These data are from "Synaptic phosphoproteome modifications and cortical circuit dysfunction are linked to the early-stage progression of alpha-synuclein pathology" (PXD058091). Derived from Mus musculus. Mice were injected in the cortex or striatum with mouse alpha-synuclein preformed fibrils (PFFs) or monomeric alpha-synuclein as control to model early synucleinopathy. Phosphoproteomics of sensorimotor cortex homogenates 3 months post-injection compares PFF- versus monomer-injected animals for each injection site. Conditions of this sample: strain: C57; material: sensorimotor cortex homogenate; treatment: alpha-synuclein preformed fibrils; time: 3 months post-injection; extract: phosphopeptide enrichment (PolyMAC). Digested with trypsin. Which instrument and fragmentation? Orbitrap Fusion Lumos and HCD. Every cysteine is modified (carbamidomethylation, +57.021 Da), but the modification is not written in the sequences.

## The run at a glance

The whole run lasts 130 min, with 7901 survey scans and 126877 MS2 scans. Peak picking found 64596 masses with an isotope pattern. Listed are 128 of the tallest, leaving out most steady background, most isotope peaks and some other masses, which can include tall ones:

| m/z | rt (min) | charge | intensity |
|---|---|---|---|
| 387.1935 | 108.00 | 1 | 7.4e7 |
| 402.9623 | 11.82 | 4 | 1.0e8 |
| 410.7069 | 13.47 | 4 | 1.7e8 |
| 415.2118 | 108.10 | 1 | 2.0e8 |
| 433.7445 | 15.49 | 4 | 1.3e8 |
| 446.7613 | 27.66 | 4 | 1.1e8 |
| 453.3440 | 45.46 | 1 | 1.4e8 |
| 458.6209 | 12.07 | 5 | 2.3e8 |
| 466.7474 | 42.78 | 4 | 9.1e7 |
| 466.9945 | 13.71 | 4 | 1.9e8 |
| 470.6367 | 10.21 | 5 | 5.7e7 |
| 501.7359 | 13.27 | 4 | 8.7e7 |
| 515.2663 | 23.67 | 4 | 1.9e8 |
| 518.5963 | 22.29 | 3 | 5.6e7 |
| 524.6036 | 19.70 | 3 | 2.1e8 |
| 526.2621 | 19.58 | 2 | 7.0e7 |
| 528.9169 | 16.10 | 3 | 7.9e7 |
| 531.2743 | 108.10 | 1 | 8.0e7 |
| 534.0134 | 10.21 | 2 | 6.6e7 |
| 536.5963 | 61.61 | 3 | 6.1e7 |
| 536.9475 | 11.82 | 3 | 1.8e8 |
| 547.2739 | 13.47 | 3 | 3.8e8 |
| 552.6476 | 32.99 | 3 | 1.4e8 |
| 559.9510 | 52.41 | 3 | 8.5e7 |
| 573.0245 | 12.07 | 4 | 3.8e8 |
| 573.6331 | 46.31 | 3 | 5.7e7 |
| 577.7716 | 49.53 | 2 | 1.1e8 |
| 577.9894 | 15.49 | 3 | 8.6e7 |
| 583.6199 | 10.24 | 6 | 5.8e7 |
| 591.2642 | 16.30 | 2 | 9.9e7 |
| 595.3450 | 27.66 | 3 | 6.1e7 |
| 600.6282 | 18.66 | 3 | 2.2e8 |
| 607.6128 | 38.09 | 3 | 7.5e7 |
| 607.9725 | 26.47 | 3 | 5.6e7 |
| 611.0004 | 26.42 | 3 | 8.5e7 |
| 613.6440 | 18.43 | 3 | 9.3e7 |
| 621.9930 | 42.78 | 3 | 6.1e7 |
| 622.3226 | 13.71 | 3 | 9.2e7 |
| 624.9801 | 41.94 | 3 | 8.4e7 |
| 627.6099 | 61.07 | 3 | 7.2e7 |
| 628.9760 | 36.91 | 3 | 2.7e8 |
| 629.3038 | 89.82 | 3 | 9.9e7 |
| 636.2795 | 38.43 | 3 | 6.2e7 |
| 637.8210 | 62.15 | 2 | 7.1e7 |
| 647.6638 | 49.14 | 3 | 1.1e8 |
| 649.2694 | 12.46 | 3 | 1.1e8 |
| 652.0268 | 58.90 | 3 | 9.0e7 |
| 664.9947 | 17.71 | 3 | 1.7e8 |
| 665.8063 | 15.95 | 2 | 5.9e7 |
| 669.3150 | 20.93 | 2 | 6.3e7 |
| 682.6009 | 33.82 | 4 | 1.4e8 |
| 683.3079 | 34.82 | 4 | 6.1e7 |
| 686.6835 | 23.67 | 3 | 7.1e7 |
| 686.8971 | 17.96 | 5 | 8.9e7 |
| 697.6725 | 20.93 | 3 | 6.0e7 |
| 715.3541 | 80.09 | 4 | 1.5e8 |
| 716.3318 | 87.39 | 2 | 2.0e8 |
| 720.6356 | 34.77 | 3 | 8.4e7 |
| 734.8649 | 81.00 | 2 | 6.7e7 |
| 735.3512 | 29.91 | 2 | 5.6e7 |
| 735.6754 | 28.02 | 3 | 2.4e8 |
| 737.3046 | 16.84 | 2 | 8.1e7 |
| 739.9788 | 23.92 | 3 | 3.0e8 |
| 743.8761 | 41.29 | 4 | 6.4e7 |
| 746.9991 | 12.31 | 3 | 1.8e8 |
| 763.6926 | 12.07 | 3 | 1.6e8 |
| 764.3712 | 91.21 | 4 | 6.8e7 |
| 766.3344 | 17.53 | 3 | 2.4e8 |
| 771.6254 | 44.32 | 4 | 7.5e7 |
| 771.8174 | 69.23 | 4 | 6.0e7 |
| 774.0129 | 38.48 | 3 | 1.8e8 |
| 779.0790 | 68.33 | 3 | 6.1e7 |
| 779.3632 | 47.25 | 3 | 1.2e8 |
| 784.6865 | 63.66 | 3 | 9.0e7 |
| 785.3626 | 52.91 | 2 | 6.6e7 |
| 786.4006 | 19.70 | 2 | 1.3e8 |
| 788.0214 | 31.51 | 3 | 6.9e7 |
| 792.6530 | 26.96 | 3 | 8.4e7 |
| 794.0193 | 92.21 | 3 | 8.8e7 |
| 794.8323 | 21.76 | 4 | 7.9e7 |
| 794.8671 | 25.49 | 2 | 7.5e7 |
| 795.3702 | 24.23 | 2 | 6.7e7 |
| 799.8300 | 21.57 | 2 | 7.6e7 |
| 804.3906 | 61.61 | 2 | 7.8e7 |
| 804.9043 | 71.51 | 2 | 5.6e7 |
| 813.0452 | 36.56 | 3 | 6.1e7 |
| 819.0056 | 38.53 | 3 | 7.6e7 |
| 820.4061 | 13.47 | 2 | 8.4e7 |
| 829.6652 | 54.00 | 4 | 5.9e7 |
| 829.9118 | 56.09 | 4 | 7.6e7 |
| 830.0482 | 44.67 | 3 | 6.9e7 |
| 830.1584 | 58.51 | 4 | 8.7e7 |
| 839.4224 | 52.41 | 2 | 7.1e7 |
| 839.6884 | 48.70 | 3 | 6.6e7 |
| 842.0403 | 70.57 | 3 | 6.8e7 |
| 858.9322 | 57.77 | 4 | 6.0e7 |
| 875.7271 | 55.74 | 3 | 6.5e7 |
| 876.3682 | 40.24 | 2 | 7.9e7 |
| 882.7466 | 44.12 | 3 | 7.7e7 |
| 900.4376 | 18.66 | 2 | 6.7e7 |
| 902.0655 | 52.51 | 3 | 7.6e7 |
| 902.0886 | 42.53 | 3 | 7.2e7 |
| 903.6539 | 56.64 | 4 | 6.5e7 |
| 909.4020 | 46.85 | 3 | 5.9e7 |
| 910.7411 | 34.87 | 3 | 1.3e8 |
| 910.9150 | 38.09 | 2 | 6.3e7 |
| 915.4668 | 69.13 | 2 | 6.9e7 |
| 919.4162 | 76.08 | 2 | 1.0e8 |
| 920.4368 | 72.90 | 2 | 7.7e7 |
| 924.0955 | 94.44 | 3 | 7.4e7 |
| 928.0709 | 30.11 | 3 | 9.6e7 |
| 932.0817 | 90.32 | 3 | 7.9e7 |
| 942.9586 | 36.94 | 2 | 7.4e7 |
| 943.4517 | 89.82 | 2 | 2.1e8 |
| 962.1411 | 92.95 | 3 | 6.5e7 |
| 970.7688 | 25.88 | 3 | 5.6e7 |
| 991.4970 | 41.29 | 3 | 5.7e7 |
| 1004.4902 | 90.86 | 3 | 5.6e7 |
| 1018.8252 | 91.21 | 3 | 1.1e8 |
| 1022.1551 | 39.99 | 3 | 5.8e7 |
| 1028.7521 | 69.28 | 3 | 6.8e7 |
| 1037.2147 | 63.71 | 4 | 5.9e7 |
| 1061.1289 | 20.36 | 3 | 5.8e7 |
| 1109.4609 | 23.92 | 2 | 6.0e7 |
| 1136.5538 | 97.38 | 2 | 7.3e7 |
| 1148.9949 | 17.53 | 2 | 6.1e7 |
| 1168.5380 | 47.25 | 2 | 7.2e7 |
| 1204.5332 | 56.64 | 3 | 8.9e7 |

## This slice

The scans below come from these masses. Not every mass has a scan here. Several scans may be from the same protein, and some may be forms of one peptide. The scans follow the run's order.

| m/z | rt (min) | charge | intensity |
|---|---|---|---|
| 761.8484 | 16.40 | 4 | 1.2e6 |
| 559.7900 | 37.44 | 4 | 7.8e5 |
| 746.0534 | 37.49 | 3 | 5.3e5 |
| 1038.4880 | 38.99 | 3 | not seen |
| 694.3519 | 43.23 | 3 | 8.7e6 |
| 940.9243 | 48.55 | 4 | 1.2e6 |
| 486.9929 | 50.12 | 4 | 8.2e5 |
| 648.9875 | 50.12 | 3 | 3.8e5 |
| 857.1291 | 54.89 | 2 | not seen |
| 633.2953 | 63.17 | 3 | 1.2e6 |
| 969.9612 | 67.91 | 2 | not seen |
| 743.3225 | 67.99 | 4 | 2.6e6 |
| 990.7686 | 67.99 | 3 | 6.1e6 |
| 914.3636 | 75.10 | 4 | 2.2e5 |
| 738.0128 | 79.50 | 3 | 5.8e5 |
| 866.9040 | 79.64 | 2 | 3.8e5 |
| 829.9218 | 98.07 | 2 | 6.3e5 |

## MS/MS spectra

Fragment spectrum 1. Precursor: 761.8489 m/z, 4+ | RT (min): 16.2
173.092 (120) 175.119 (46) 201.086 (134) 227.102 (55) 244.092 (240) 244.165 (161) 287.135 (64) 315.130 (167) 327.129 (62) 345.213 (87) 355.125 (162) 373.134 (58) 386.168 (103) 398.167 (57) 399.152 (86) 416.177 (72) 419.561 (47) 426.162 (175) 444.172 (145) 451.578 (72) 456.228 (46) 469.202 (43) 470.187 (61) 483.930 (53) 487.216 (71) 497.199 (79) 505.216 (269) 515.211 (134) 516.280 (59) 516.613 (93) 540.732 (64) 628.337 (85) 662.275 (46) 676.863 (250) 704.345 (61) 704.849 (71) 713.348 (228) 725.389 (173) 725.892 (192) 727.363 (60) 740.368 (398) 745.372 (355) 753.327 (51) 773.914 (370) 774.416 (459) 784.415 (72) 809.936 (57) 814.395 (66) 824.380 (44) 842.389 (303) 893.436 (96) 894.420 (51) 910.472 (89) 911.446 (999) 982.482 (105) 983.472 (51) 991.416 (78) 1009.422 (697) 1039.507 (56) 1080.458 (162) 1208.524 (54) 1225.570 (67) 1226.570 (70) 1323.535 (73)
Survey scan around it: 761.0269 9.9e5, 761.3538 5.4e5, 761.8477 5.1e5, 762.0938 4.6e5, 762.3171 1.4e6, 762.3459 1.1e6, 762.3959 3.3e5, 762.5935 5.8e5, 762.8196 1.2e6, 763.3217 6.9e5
Interpretation: unidentified

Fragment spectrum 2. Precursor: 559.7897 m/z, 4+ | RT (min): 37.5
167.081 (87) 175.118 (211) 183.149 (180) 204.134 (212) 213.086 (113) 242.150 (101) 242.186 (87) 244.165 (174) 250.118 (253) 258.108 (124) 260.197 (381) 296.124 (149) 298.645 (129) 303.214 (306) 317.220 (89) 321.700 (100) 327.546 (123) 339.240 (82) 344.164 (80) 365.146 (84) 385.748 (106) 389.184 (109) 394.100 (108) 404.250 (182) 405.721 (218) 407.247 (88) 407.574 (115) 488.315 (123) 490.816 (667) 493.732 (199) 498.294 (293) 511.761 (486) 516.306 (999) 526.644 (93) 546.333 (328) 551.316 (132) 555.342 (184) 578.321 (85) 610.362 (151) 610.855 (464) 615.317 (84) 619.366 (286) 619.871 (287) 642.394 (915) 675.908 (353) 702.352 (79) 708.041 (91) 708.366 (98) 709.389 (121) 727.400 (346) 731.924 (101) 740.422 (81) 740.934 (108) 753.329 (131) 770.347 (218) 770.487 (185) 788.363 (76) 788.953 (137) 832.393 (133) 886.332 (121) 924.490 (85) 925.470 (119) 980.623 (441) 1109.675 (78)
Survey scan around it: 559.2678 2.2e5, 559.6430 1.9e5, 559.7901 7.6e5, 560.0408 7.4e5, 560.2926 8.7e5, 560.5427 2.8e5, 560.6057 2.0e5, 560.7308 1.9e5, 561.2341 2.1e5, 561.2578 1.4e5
Interpretation: NYKSS(+79.97)PEIQEPIKPLEKR 75%; NYKS(+79.97)SPEIQEPIKPLEKR 20%
Protein: RAB11-binding protein RELCH (Relch, Q148V7)
Marked peaks under the best match: y1 175.118, y2 303.214, y5 642.394, y5(2+) 321.700, y6 770.487, y6(2+) 385.748, y8 980.623, y8(2+) 490.816, y8(3+) 327.546, y9 1109.675, y9(2+) 555.342, y10(2+) 619.366, y11(2+) 675.908, y12(2+) 740.422, y13(2+) 788.953, y17(3+) 708.041, b7 886.332, y9-H2O(2+) 546.333, y10-H2O(2+) 610.362, y10-NH3(2+) 610.855, b3-NH3 389.184, b7-H3PO4 788.363, a2 250.118, IQ internal 242.150, IK internal 242.186, QE internal 258.108, PIK internal 339.240, S(+79.97)PE internal 394.100, y10(2+) M+1 619.871

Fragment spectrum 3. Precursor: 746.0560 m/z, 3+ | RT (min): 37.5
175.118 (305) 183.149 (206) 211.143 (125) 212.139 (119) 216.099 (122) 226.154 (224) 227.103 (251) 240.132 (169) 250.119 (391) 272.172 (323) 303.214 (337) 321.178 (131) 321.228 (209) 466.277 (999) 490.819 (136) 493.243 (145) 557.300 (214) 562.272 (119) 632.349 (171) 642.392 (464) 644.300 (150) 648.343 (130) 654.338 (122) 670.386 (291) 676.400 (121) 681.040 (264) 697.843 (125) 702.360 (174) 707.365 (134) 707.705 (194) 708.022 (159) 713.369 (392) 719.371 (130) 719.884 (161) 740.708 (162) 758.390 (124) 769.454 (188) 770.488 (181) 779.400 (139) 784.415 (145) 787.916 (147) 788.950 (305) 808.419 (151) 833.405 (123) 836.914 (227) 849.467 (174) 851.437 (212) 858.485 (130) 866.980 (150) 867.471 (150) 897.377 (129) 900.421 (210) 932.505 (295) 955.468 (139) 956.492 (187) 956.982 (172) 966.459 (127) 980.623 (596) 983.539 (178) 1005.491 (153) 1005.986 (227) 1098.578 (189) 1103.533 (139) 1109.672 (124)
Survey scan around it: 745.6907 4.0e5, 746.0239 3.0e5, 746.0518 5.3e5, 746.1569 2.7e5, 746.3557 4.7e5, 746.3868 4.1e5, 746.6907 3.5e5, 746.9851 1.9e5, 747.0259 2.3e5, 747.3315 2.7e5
Interpretation: NYKSS(+79.97)PEIQEPIKPLEKR 80%; NYKS(+79.97)SPEIQEPIKPLEKR 10%
Protein: RAB11-binding protein RELCH (Relch, Q148V7)
Marked peaks under the best match: y1 175.118, y2 303.214, y5 642.392, y6 770.488, y8 980.623, y8(2+) 490.819, y9 1109.672, y13(2+) 788.950, b4 493.243, y15-H3PO4(2+) 866.980, b5-H3PO4 562.272, a2 250.119

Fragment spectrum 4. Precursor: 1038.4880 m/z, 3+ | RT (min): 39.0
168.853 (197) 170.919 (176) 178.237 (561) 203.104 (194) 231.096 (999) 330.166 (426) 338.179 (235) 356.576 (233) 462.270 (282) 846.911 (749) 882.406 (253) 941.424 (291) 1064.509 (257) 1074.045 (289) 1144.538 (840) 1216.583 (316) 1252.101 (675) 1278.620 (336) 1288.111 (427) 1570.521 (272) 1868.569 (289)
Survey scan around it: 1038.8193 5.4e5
Interpretation: TEVLAAGSPGENKS(+79.97)PPRPCGLNHSDSLSR 30%; TEVLAAGS(+79.97)PGENKSPPRPCGLNHSDSLSR 30%
Protein: Metal transporter CNNM2 (Cnnm2, Q3TWN3), if the peptide is right
Marked peaks under the best match: y4 462.270, y15(2+) 846.911, y20(2+) 1144.538, b2 231.096, b3 330.166, b23-H2O(2+) 1216.583, a2 203.104

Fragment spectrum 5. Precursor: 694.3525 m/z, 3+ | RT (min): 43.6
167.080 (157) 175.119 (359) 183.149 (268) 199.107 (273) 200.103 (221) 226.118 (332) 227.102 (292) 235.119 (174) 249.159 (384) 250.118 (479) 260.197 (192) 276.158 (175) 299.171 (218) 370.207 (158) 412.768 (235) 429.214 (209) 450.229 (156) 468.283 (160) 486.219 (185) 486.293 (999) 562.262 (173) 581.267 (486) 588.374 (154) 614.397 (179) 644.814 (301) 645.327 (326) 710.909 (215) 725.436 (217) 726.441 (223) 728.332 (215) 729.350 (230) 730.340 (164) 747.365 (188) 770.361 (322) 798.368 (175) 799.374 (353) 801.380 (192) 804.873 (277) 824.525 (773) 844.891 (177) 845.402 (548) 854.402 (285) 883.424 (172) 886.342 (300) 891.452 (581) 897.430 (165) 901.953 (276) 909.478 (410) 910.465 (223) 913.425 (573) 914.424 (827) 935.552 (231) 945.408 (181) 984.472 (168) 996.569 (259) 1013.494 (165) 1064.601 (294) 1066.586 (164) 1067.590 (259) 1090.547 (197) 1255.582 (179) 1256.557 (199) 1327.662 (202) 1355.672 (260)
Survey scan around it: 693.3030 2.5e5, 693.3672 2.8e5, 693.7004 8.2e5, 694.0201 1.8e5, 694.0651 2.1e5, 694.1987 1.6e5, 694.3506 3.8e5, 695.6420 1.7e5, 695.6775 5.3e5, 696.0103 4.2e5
Interpretation: NYKSS(+79.97)PEIQEPIKPLEK selected as M+1 55%; NYKS(+79.97)SPEIQEPIKPLEK selected as M+1 25%; NY(+79.97)KSSPEIQEPIKPLEK selected as M+1 10%
Protein: RAB11-binding protein RELCH (Relch, Q148V7)
Marked peaks under the best match: y2 276.158, y4 486.293, y5 614.397, y7 824.525, y7(2+) 412.768, y12(2+) 710.909, y15(2+) 901.953, b7 886.342, y4-H2O 468.283, y8-H2O 935.552, y9-NH3 1064.601, b5-H3PO4 562.262, b11-H3PO4 1255.582, a2 250.118

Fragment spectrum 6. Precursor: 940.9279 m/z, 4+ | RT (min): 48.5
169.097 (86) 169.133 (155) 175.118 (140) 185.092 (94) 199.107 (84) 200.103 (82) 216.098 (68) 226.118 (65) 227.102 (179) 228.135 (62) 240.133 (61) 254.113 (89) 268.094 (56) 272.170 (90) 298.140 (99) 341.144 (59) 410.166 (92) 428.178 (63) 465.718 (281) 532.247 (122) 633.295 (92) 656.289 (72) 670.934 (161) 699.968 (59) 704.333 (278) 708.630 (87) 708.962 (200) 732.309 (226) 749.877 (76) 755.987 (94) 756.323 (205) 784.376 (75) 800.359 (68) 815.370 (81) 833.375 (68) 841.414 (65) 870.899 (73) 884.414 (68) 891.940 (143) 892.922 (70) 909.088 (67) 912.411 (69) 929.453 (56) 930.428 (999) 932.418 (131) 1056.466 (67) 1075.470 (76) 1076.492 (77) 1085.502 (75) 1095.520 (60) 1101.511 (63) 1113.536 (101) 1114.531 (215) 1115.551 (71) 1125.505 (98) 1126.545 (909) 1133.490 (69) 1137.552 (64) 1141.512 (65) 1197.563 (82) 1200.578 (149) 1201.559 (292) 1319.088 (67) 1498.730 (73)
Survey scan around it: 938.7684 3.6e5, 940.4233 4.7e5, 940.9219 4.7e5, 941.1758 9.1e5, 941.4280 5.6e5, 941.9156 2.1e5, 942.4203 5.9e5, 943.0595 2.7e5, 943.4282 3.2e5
Interpretation: SPSSS(+79.97)PSSSAPEPQHSEHNLAAVAQAPVPEATGGAGDR 20%; SPS(+79.97)SSPSSSAPEPQHSEHNLAAVAQAPVPEATGGAGDR 20%; SPSS(+79.97)SPSSSAPEPQHSEHNLAAVAQAPVPEATGGAGDR 10%; S(+79.97)PSSSPSSSAPEPQHSEHNLAAVAQAPVPEATGGAGDR 10%
Protein: Rho family-interacting cell polarization regulator 1 (Ripor1, Q68FE6), if the peptide is right
Marked peaks under the best match: y1 175.118, y6 532.247, y7 633.295, y8 704.333, y9 833.375, y10 930.428, y10(2+) 465.718, y12 1126.545, b2 185.092, b19(3+) 670.934, b20(3+) 708.630, b21(3+) 732.309, b22(3+) 755.987, y9-H2O 815.370, y10-H2O 912.411, b3-H2O 254.113, b4-H2O 341.144, b5-H3PO4 428.178, AP internal 169.097, PE-CO internal 199.107, AQ internal 200.103, TGG internal 216.098, PQ internal 226.118, PE internal 227.102, NL internal 228.135, APE internal 298.140, b20(3+) M+1 708.962, b22(3+) M+1 756.323

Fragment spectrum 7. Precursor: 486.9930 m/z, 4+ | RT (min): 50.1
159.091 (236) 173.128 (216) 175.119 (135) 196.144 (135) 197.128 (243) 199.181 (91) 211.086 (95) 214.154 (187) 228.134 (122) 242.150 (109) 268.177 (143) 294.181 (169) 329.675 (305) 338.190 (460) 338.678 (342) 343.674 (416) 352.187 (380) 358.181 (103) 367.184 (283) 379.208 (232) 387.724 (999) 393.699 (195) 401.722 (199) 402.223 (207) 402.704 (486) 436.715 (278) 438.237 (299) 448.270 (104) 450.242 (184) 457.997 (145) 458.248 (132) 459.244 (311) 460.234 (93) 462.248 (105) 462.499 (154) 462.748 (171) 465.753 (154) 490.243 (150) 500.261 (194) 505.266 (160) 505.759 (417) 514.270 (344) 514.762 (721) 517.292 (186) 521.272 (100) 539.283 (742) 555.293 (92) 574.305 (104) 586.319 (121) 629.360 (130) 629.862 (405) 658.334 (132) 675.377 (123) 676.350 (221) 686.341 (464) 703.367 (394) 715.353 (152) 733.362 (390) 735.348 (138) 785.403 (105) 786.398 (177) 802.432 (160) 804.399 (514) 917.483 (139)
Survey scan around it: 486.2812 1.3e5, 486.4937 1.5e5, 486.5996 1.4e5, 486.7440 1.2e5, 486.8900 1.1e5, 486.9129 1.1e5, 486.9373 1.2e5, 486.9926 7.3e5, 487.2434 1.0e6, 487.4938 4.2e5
Interpretation: KRYS(+79.97)WVQLAGHTGSFK 99%
Protein: Inositol-trisphosphate 3-kinase A (Itpka, Q8R071)
Marked peaks: y2 294.181, y4 438.237, y5 539.283, y6 676.350, y6(2+) 338.678, y7 733.362, y7(2+) 367.184, y8 804.399, y8(2+) 402.704, y9 917.483, y9(2+) 459.244, b3 448.270, y5-H2O 521.272, y6-H2O 658.334, y6-H2O(2+) 329.675, y7-H2O 715.353, y7-H2O(2+) 358.181, y8-H2O 786.398, y8-H2O(2+) 393.699, y9-H2O(2+) 450.242, y10-H2O(2+) 514.270, y10-NH3(2+) 514.762, b2-NH3 268.177, b4-H3PO4 517.292, b5-H3PO4 703.367, b5-H3PO4(2+) 352.187, b6-H3PO4 802.432, b6-H3PO4(2+) 401.722, b7-H3PO4(2+) 465.753, b10-H3PO4(2+) 586.319, precursor-H3PO4(4+) 462.499, QL-CO internal 214.154, VQ internal 228.134, QL internal 242.150, LAGH internal 379.208, Imm-W 159.091, b6-H3PO4(2+) M+1 402.223, precursor-H3PO4(4+) M+1 462.748

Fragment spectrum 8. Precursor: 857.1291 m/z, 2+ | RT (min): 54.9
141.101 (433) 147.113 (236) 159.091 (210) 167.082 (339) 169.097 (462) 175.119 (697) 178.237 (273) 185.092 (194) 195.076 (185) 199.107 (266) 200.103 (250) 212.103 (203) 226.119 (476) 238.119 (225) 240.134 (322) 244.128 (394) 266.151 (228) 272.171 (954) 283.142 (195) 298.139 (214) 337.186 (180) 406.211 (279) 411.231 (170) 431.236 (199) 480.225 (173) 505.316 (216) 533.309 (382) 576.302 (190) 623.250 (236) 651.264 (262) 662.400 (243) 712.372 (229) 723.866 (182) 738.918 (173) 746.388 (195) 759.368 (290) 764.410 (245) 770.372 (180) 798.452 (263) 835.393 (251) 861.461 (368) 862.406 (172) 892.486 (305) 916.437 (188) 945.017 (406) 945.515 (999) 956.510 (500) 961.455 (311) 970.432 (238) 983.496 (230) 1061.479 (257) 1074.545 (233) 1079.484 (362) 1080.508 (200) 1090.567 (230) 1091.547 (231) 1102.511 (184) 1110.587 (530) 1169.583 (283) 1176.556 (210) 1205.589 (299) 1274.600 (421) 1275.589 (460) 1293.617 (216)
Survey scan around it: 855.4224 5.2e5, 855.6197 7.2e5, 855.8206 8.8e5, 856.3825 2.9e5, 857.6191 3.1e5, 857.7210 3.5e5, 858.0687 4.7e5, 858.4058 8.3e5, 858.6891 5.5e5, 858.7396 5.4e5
Interpretation: no peptide assigned

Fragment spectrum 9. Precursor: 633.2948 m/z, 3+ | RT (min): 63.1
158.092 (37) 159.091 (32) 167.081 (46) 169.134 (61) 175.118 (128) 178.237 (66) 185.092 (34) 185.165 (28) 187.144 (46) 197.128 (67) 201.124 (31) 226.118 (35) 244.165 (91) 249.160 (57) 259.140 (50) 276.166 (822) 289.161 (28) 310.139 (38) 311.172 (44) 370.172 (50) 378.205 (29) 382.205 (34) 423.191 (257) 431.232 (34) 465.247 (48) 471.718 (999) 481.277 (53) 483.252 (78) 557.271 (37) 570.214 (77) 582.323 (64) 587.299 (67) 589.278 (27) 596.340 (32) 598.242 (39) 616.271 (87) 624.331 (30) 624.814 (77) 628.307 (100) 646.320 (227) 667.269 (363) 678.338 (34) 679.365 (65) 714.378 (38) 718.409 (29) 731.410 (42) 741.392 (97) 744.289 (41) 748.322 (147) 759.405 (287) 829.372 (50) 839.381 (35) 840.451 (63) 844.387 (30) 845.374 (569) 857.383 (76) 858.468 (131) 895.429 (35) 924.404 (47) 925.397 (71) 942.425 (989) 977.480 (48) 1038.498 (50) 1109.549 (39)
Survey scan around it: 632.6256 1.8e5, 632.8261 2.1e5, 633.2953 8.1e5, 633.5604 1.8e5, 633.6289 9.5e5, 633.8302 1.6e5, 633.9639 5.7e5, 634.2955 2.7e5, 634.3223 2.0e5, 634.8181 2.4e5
Interpretation: YLTAS(+79.97)QLVPPDNQDTR 90%; YLT(+79.97)ASQLVPPDNQDTR 10%
Protein: Phosphatidylinositol 4-kinase alpha (Pi4ka, E9Q3L2)
Marked peaks under the best match: y1 175.118, y2 276.166, y6 748.322, y7 845.374, y7(2+) 423.191, y8 942.425, y8(2+) 471.718, b3 378.205, b6 744.289, b7 857.383, y1-NH3 158.092, y5-NH3 616.271, y8-NH3 925.397, b2-H2O 259.140, b4-H2O 431.232, b6-H3PO4 646.320, b7-H3PO4 759.405, b8-H3PO4 858.468, a2 249.160, VP-CO internal 169.134, VP internal 197.128, PPD internal 310.139, PDNQD internal 570.214, PPDNQD internal 667.269

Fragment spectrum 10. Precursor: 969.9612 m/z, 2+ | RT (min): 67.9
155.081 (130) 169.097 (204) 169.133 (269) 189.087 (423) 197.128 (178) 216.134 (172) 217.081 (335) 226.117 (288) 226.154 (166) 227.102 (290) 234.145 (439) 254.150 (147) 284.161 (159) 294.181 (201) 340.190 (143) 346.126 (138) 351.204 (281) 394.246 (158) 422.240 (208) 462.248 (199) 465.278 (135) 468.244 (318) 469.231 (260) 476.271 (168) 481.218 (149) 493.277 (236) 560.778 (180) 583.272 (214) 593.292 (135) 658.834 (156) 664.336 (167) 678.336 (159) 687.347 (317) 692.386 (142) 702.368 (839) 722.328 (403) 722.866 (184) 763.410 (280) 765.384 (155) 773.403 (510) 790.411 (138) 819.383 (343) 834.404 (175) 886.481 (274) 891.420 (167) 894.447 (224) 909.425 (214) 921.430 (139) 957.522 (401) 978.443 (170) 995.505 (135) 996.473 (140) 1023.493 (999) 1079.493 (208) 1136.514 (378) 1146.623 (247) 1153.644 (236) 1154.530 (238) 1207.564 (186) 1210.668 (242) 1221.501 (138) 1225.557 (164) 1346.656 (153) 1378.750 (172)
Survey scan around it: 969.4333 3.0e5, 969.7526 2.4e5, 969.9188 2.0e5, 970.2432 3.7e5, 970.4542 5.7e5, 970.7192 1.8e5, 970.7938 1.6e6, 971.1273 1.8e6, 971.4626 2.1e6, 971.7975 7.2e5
Interpretation: T(+79.97)HQNPAGPVAIAPELESK 90%
Protein: Neutral amino acid transporter A (Slc1a4, O35874)
Marked peaks: y2 234.145, y4 476.271, y6 702.368, y7 773.403, y8 886.481, y9 957.522, y11 1153.644, y12 1210.668, y14 1378.750, y2-H2O 216.134, PAG internal 226.117, GPV internal 254.150, PAGPV internal 422.240, PELE internal 469.231, PAGPVA internal 493.277

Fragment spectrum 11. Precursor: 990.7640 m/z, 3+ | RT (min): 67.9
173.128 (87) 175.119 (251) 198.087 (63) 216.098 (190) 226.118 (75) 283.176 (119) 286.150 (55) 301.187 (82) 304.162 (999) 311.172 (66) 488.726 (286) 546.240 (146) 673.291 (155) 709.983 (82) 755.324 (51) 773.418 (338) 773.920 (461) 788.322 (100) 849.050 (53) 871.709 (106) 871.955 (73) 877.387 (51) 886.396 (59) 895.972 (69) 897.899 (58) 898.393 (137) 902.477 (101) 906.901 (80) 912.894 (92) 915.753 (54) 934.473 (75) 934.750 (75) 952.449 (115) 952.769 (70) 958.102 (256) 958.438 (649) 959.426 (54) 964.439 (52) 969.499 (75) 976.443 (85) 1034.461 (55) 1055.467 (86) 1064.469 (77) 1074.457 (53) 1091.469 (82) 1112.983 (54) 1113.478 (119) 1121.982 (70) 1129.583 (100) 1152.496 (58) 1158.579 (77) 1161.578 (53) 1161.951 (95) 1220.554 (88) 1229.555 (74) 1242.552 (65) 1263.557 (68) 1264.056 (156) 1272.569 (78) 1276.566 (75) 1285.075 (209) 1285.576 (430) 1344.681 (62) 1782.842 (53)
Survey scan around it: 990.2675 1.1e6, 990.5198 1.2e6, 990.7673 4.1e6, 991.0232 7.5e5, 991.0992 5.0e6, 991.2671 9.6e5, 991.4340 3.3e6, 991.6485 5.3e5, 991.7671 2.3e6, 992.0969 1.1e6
Interpretation: AGSISTLDSLDFARYS(+79.97)DDGNRETDER 80%; AGSISTLDS(+79.97)LDFARYSDDGNRETDER 5%
Protein: RAB11-binding protein RELCH (Relch, Q148V7)
Marked peaks under the best match: y1 175.119, y2 304.162, y8 976.443, y8(2+) 488.726, y9 1091.469, y9(2+) 546.240, b3 216.098, b23(2+) 1276.566, y2-H2O 286.150, y8-H2O 958.438, y8-NH3 959.426, y9-NH3 1074.457, y15-H3PO4(2+) 906.901, y18-H3PO4(2+) 1064.469, y19-H3PO4(2+) 1121.982, y22-H3PO4(2+) 1272.569, b3-H2O 198.087, b4-H2O 311.172, b20-H3PO4(2+) 1034.461, b21-H2O(2+) 1152.496, b24-H3PO4(2+) 1285.075, precursor-H3PO4(3+) 958.102, b24-H3PO4(2+) M+1 1285.576

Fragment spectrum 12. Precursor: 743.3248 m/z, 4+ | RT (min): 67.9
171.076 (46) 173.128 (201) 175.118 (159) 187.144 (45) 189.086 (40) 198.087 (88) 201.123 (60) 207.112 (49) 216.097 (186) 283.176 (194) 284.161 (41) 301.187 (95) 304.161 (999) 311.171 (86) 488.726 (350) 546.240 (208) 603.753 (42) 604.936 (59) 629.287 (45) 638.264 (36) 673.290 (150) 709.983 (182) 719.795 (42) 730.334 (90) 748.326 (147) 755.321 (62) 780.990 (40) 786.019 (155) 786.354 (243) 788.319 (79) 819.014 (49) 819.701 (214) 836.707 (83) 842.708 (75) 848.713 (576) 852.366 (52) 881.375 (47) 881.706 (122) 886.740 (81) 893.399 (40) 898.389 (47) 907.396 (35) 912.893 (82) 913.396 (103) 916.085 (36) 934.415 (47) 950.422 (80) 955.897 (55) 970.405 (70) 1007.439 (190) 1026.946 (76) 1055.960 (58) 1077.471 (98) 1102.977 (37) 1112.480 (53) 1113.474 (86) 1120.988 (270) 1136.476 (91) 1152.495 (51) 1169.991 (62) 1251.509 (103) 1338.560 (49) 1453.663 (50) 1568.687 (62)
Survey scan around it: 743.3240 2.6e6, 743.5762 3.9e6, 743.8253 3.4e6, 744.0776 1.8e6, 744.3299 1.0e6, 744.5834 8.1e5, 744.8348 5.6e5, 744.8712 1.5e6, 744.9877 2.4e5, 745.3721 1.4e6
Interpretation: AGSISTLDSLDFARYS(+79.97)DDGNRETDER 95%
Protein: RAB11-binding protein RELCH (Relch, Q148V7)
Marked peaks: y1 175.118, y2 304.161, y8(2+) 488.726, y9(2+) 546.240, y10(2+) 603.753, y15(2+) 955.897, y18(2+) 1113.474, y19(3+) 780.990, y21(3+) 852.366, y22(3+) 881.375, b3 216.097, y11-H3PO4(2+) 638.264, y12-H3PO4(2+) 719.795, b3-H2O 198.087, b4-H2O 311.171, b21-H2O(2+) 1152.495, y22(3+) M+1 881.706

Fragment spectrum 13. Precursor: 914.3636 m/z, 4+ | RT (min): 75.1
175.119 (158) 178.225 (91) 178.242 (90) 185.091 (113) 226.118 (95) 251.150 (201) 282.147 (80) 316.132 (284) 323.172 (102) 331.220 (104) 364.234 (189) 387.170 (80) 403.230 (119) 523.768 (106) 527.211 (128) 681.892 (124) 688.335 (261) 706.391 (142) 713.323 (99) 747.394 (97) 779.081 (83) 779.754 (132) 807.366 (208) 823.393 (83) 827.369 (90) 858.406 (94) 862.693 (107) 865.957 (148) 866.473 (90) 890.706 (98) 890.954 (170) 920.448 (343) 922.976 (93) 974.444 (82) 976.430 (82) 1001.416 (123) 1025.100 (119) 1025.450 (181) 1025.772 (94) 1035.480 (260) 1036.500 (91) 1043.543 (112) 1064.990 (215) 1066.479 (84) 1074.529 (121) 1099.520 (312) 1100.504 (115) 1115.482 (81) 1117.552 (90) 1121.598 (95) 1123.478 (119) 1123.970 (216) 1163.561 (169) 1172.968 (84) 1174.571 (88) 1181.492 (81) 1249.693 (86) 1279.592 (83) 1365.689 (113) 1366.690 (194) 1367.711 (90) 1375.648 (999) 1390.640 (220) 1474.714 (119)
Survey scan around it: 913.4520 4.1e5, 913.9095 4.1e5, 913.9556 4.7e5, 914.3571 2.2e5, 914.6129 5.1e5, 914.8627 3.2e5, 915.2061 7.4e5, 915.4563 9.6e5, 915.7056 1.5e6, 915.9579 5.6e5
Interpretation: (+42.01)-AAMAPGGGGS(+79.97)GSGVNPFLS(+79.97)DSDEDDDEVAATEDRR 15%; (+42.01)-AAMAPGGGGSGS(+79.97)GVNPFLS(+79.97)DSDEDDDEVAATEDRR 15%; (+42.01)-AAMAPGGGGS(+79.97)GSGVNPFLSDS(+79.97)DEDDDEVAATEDRR 10%; (+42.01)-AAMAPGGGGSGS(+79.97)GVNPFLSDS(+79.97)DEDDDEVAATEDRR 10%
Protein: RAB11-binding protein RELCH (Relch, Q148V7), if the peptide is right
Marked peaks under the best match: y1 175.119, y2 331.220, y5(3+) 226.118, y9(2+) 523.768, b2 185.091, b3 316.132, b4 387.170, y20-NH3(2+) 1172.968

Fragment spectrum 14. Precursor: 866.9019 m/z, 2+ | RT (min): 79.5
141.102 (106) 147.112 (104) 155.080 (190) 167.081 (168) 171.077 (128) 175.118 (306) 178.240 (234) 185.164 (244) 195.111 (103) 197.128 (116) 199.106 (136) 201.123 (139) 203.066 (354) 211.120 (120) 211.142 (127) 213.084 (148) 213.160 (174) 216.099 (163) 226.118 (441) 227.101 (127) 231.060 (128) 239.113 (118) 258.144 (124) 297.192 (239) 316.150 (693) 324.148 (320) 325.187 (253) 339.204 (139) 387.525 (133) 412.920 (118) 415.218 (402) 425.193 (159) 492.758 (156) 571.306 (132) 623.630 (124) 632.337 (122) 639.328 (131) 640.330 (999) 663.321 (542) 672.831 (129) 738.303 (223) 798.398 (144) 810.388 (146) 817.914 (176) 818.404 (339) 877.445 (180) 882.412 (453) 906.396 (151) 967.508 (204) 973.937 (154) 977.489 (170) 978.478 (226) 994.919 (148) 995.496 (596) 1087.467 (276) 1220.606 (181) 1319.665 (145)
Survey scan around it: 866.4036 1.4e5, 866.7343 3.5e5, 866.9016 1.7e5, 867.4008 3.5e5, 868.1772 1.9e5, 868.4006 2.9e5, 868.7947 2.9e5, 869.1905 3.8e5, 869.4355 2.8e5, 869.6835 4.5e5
Interpretation: WHTLTNELPGAVLS(+79.97)D 99%
Protein: Double C2-like domain-containing protein beta (Doc2b, P70169)
Marked peaks: y7 738.303, b2 324.148, b3 425.193, b5 639.328, b7 882.412, b8 995.496, b11 1220.606, b12 1319.665, y2-H3PO4 203.066, y3-H3PO4 316.150, y4-H3PO4 415.218, y7-H3PO4 640.330, b8-H2O 977.489, b8-NH3 978.478, precursor-H3PO4(2+) 817.914, PG internal 155.080, VL-CO internal 185.164, HT-CO internal 211.120, LP internal 211.142, VL internal 213.160, TN internal 216.099, PGA internal 226.118, HT internal 239.113, PGAV internal 325.187, LPGA internal 339.204

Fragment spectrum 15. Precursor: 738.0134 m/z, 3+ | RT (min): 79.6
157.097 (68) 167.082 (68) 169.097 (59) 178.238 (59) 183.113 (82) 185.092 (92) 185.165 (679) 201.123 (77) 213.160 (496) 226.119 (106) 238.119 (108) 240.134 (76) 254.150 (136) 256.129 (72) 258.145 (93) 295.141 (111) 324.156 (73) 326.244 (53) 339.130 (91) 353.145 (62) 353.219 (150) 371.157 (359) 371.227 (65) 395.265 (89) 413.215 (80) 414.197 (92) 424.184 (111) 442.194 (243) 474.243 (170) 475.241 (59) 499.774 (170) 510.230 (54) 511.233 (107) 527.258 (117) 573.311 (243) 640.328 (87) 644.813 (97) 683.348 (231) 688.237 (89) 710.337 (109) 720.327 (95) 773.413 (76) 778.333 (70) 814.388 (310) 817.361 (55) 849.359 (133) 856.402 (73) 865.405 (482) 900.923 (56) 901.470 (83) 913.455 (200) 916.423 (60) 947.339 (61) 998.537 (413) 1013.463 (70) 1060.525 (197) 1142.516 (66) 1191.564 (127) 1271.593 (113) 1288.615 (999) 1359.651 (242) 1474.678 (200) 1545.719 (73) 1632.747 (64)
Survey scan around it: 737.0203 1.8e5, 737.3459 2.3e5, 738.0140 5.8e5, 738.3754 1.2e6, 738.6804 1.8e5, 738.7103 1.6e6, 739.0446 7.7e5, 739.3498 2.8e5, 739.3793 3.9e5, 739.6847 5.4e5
Interpretation: (-17.03)-QSGT(+79.97)PPGMGAPGIPGASIVGGAGGR 75%; (-17.03)-QS(+79.97)GTPPGMGAPGIPGASIVGGAGGR 15%
Protein: RAB11-binding protein RELCH (Relch, Q148V7)
Marked peaks under the best match: y6 474.243, y7 573.311, y12 998.537, y12(2+) 499.774, b7 688.237, b10 947.339, b4-H3PO4 339.130, b10-H3PO4 849.359

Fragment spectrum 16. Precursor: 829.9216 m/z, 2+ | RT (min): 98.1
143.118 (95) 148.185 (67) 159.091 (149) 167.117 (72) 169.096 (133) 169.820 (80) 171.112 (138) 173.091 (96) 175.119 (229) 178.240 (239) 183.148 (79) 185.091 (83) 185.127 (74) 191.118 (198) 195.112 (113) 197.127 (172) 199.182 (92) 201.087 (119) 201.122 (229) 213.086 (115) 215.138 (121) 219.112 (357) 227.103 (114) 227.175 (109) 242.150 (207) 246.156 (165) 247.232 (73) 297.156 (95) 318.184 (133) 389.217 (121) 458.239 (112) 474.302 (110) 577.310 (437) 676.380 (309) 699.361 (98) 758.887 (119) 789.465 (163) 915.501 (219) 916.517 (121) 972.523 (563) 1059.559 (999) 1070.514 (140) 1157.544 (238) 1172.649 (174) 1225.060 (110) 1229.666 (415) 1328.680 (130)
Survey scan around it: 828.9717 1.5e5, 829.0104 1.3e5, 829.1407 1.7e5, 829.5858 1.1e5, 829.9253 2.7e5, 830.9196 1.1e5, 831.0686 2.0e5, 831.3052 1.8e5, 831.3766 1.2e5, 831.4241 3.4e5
Interpretation: FALGLSGGS(+79.97)LVSMLAR 99%
Protein: 6-phosphogluconolactonase (Pgls, Q9CQ60)
Marked peaks: y1 175.119, y2 246.156, y5 577.310, y6 676.380, y7 789.465, y10 1070.514, y11 1157.544, b2 219.112, b4 389.217, y9-H3PO4 915.501, y10-H3PO4 972.523, y11-H3PO4 1059.559, y12-H3PO4 1172.649, y13-H3PO4 1229.666, a2 191.118, LG-CO internal 143.118, LG internal 171.112, AL internal 185.127, LS internal 201.122, ALG internal 242.150

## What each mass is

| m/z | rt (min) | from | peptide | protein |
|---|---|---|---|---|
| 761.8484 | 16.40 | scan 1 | not assigned | - |
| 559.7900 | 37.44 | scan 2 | NYKSS(+79.97)PEIQEPIKPLEKR (site uncertain) | Relch |
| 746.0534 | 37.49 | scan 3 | NYKSS(+79.97)PEIQEPIKPLEKR (site uncertain) | Relch |
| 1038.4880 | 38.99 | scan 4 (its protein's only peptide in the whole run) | TEVLAAGSPGENKS(+79.97)PPRPCGLNHSDSLSR (only a guess) | Cnnm2, if the peptide is right (rests on one peptide) |
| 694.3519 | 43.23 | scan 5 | NYKSS(+79.97)PEIQEPIKPLEK selected as M+1 (site uncertain) | Relch |
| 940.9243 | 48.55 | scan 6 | SPSSS(+79.97)PSSSAPEPQHSEHNLAAVAQAPVPEATGGAGDR (only a guess) | Ripor1, if the peptide is right |
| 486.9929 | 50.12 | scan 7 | KRYS(+79.97)WVQLAGHTGSFK | Itpka |
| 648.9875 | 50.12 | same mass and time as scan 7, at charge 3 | KRYS(+79.97)WVQLAGHTGSFK | Itpka |
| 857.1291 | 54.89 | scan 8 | not assigned | - |
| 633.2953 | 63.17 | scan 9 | YLTAS(+79.97)QLVPPDNQDTR (site uncertain) | Pi4ka |
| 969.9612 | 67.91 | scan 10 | T(+79.97)HQNPAGPVAIAPELESK | Slc1a4 |
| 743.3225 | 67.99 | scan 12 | AGSISTLDSLDFARYS(+79.97)DDGNRETDER | Relch |
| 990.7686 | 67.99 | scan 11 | AGSISTLDSLDFARYS(+79.97)DDGNRETDER (site uncertain) | Relch |
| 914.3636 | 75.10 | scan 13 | (+42.01)-AAMAPGGGGS(+79.97)GSGVNPFLS(+79.97)DSDEDDDEVAATEDRR (only a guess) | Relch, if the peptide is right |
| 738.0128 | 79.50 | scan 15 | (-17.03)-QSGT(+79.97)PPGMGAPGIPGASIVGGAGGR (site uncertain) | Relch |
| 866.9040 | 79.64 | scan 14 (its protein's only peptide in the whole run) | WHTLTNELPGAVLS(+79.97)D | Doc2b (rests on one peptide) |
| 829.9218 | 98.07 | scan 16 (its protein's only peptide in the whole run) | FALGLSGGS(+79.97)LVSMLAR | Pgls (rests on one peptide) |

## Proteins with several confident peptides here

- Scans 2, 3, 5, 11, 12 and 15: 4 peptides of RAB11-binding protein RELCH (Relch, Q148V7). These scans cover residues 140-164, 178-203 and 240-257 of its 1216 residues. Scan 13 may belong here too.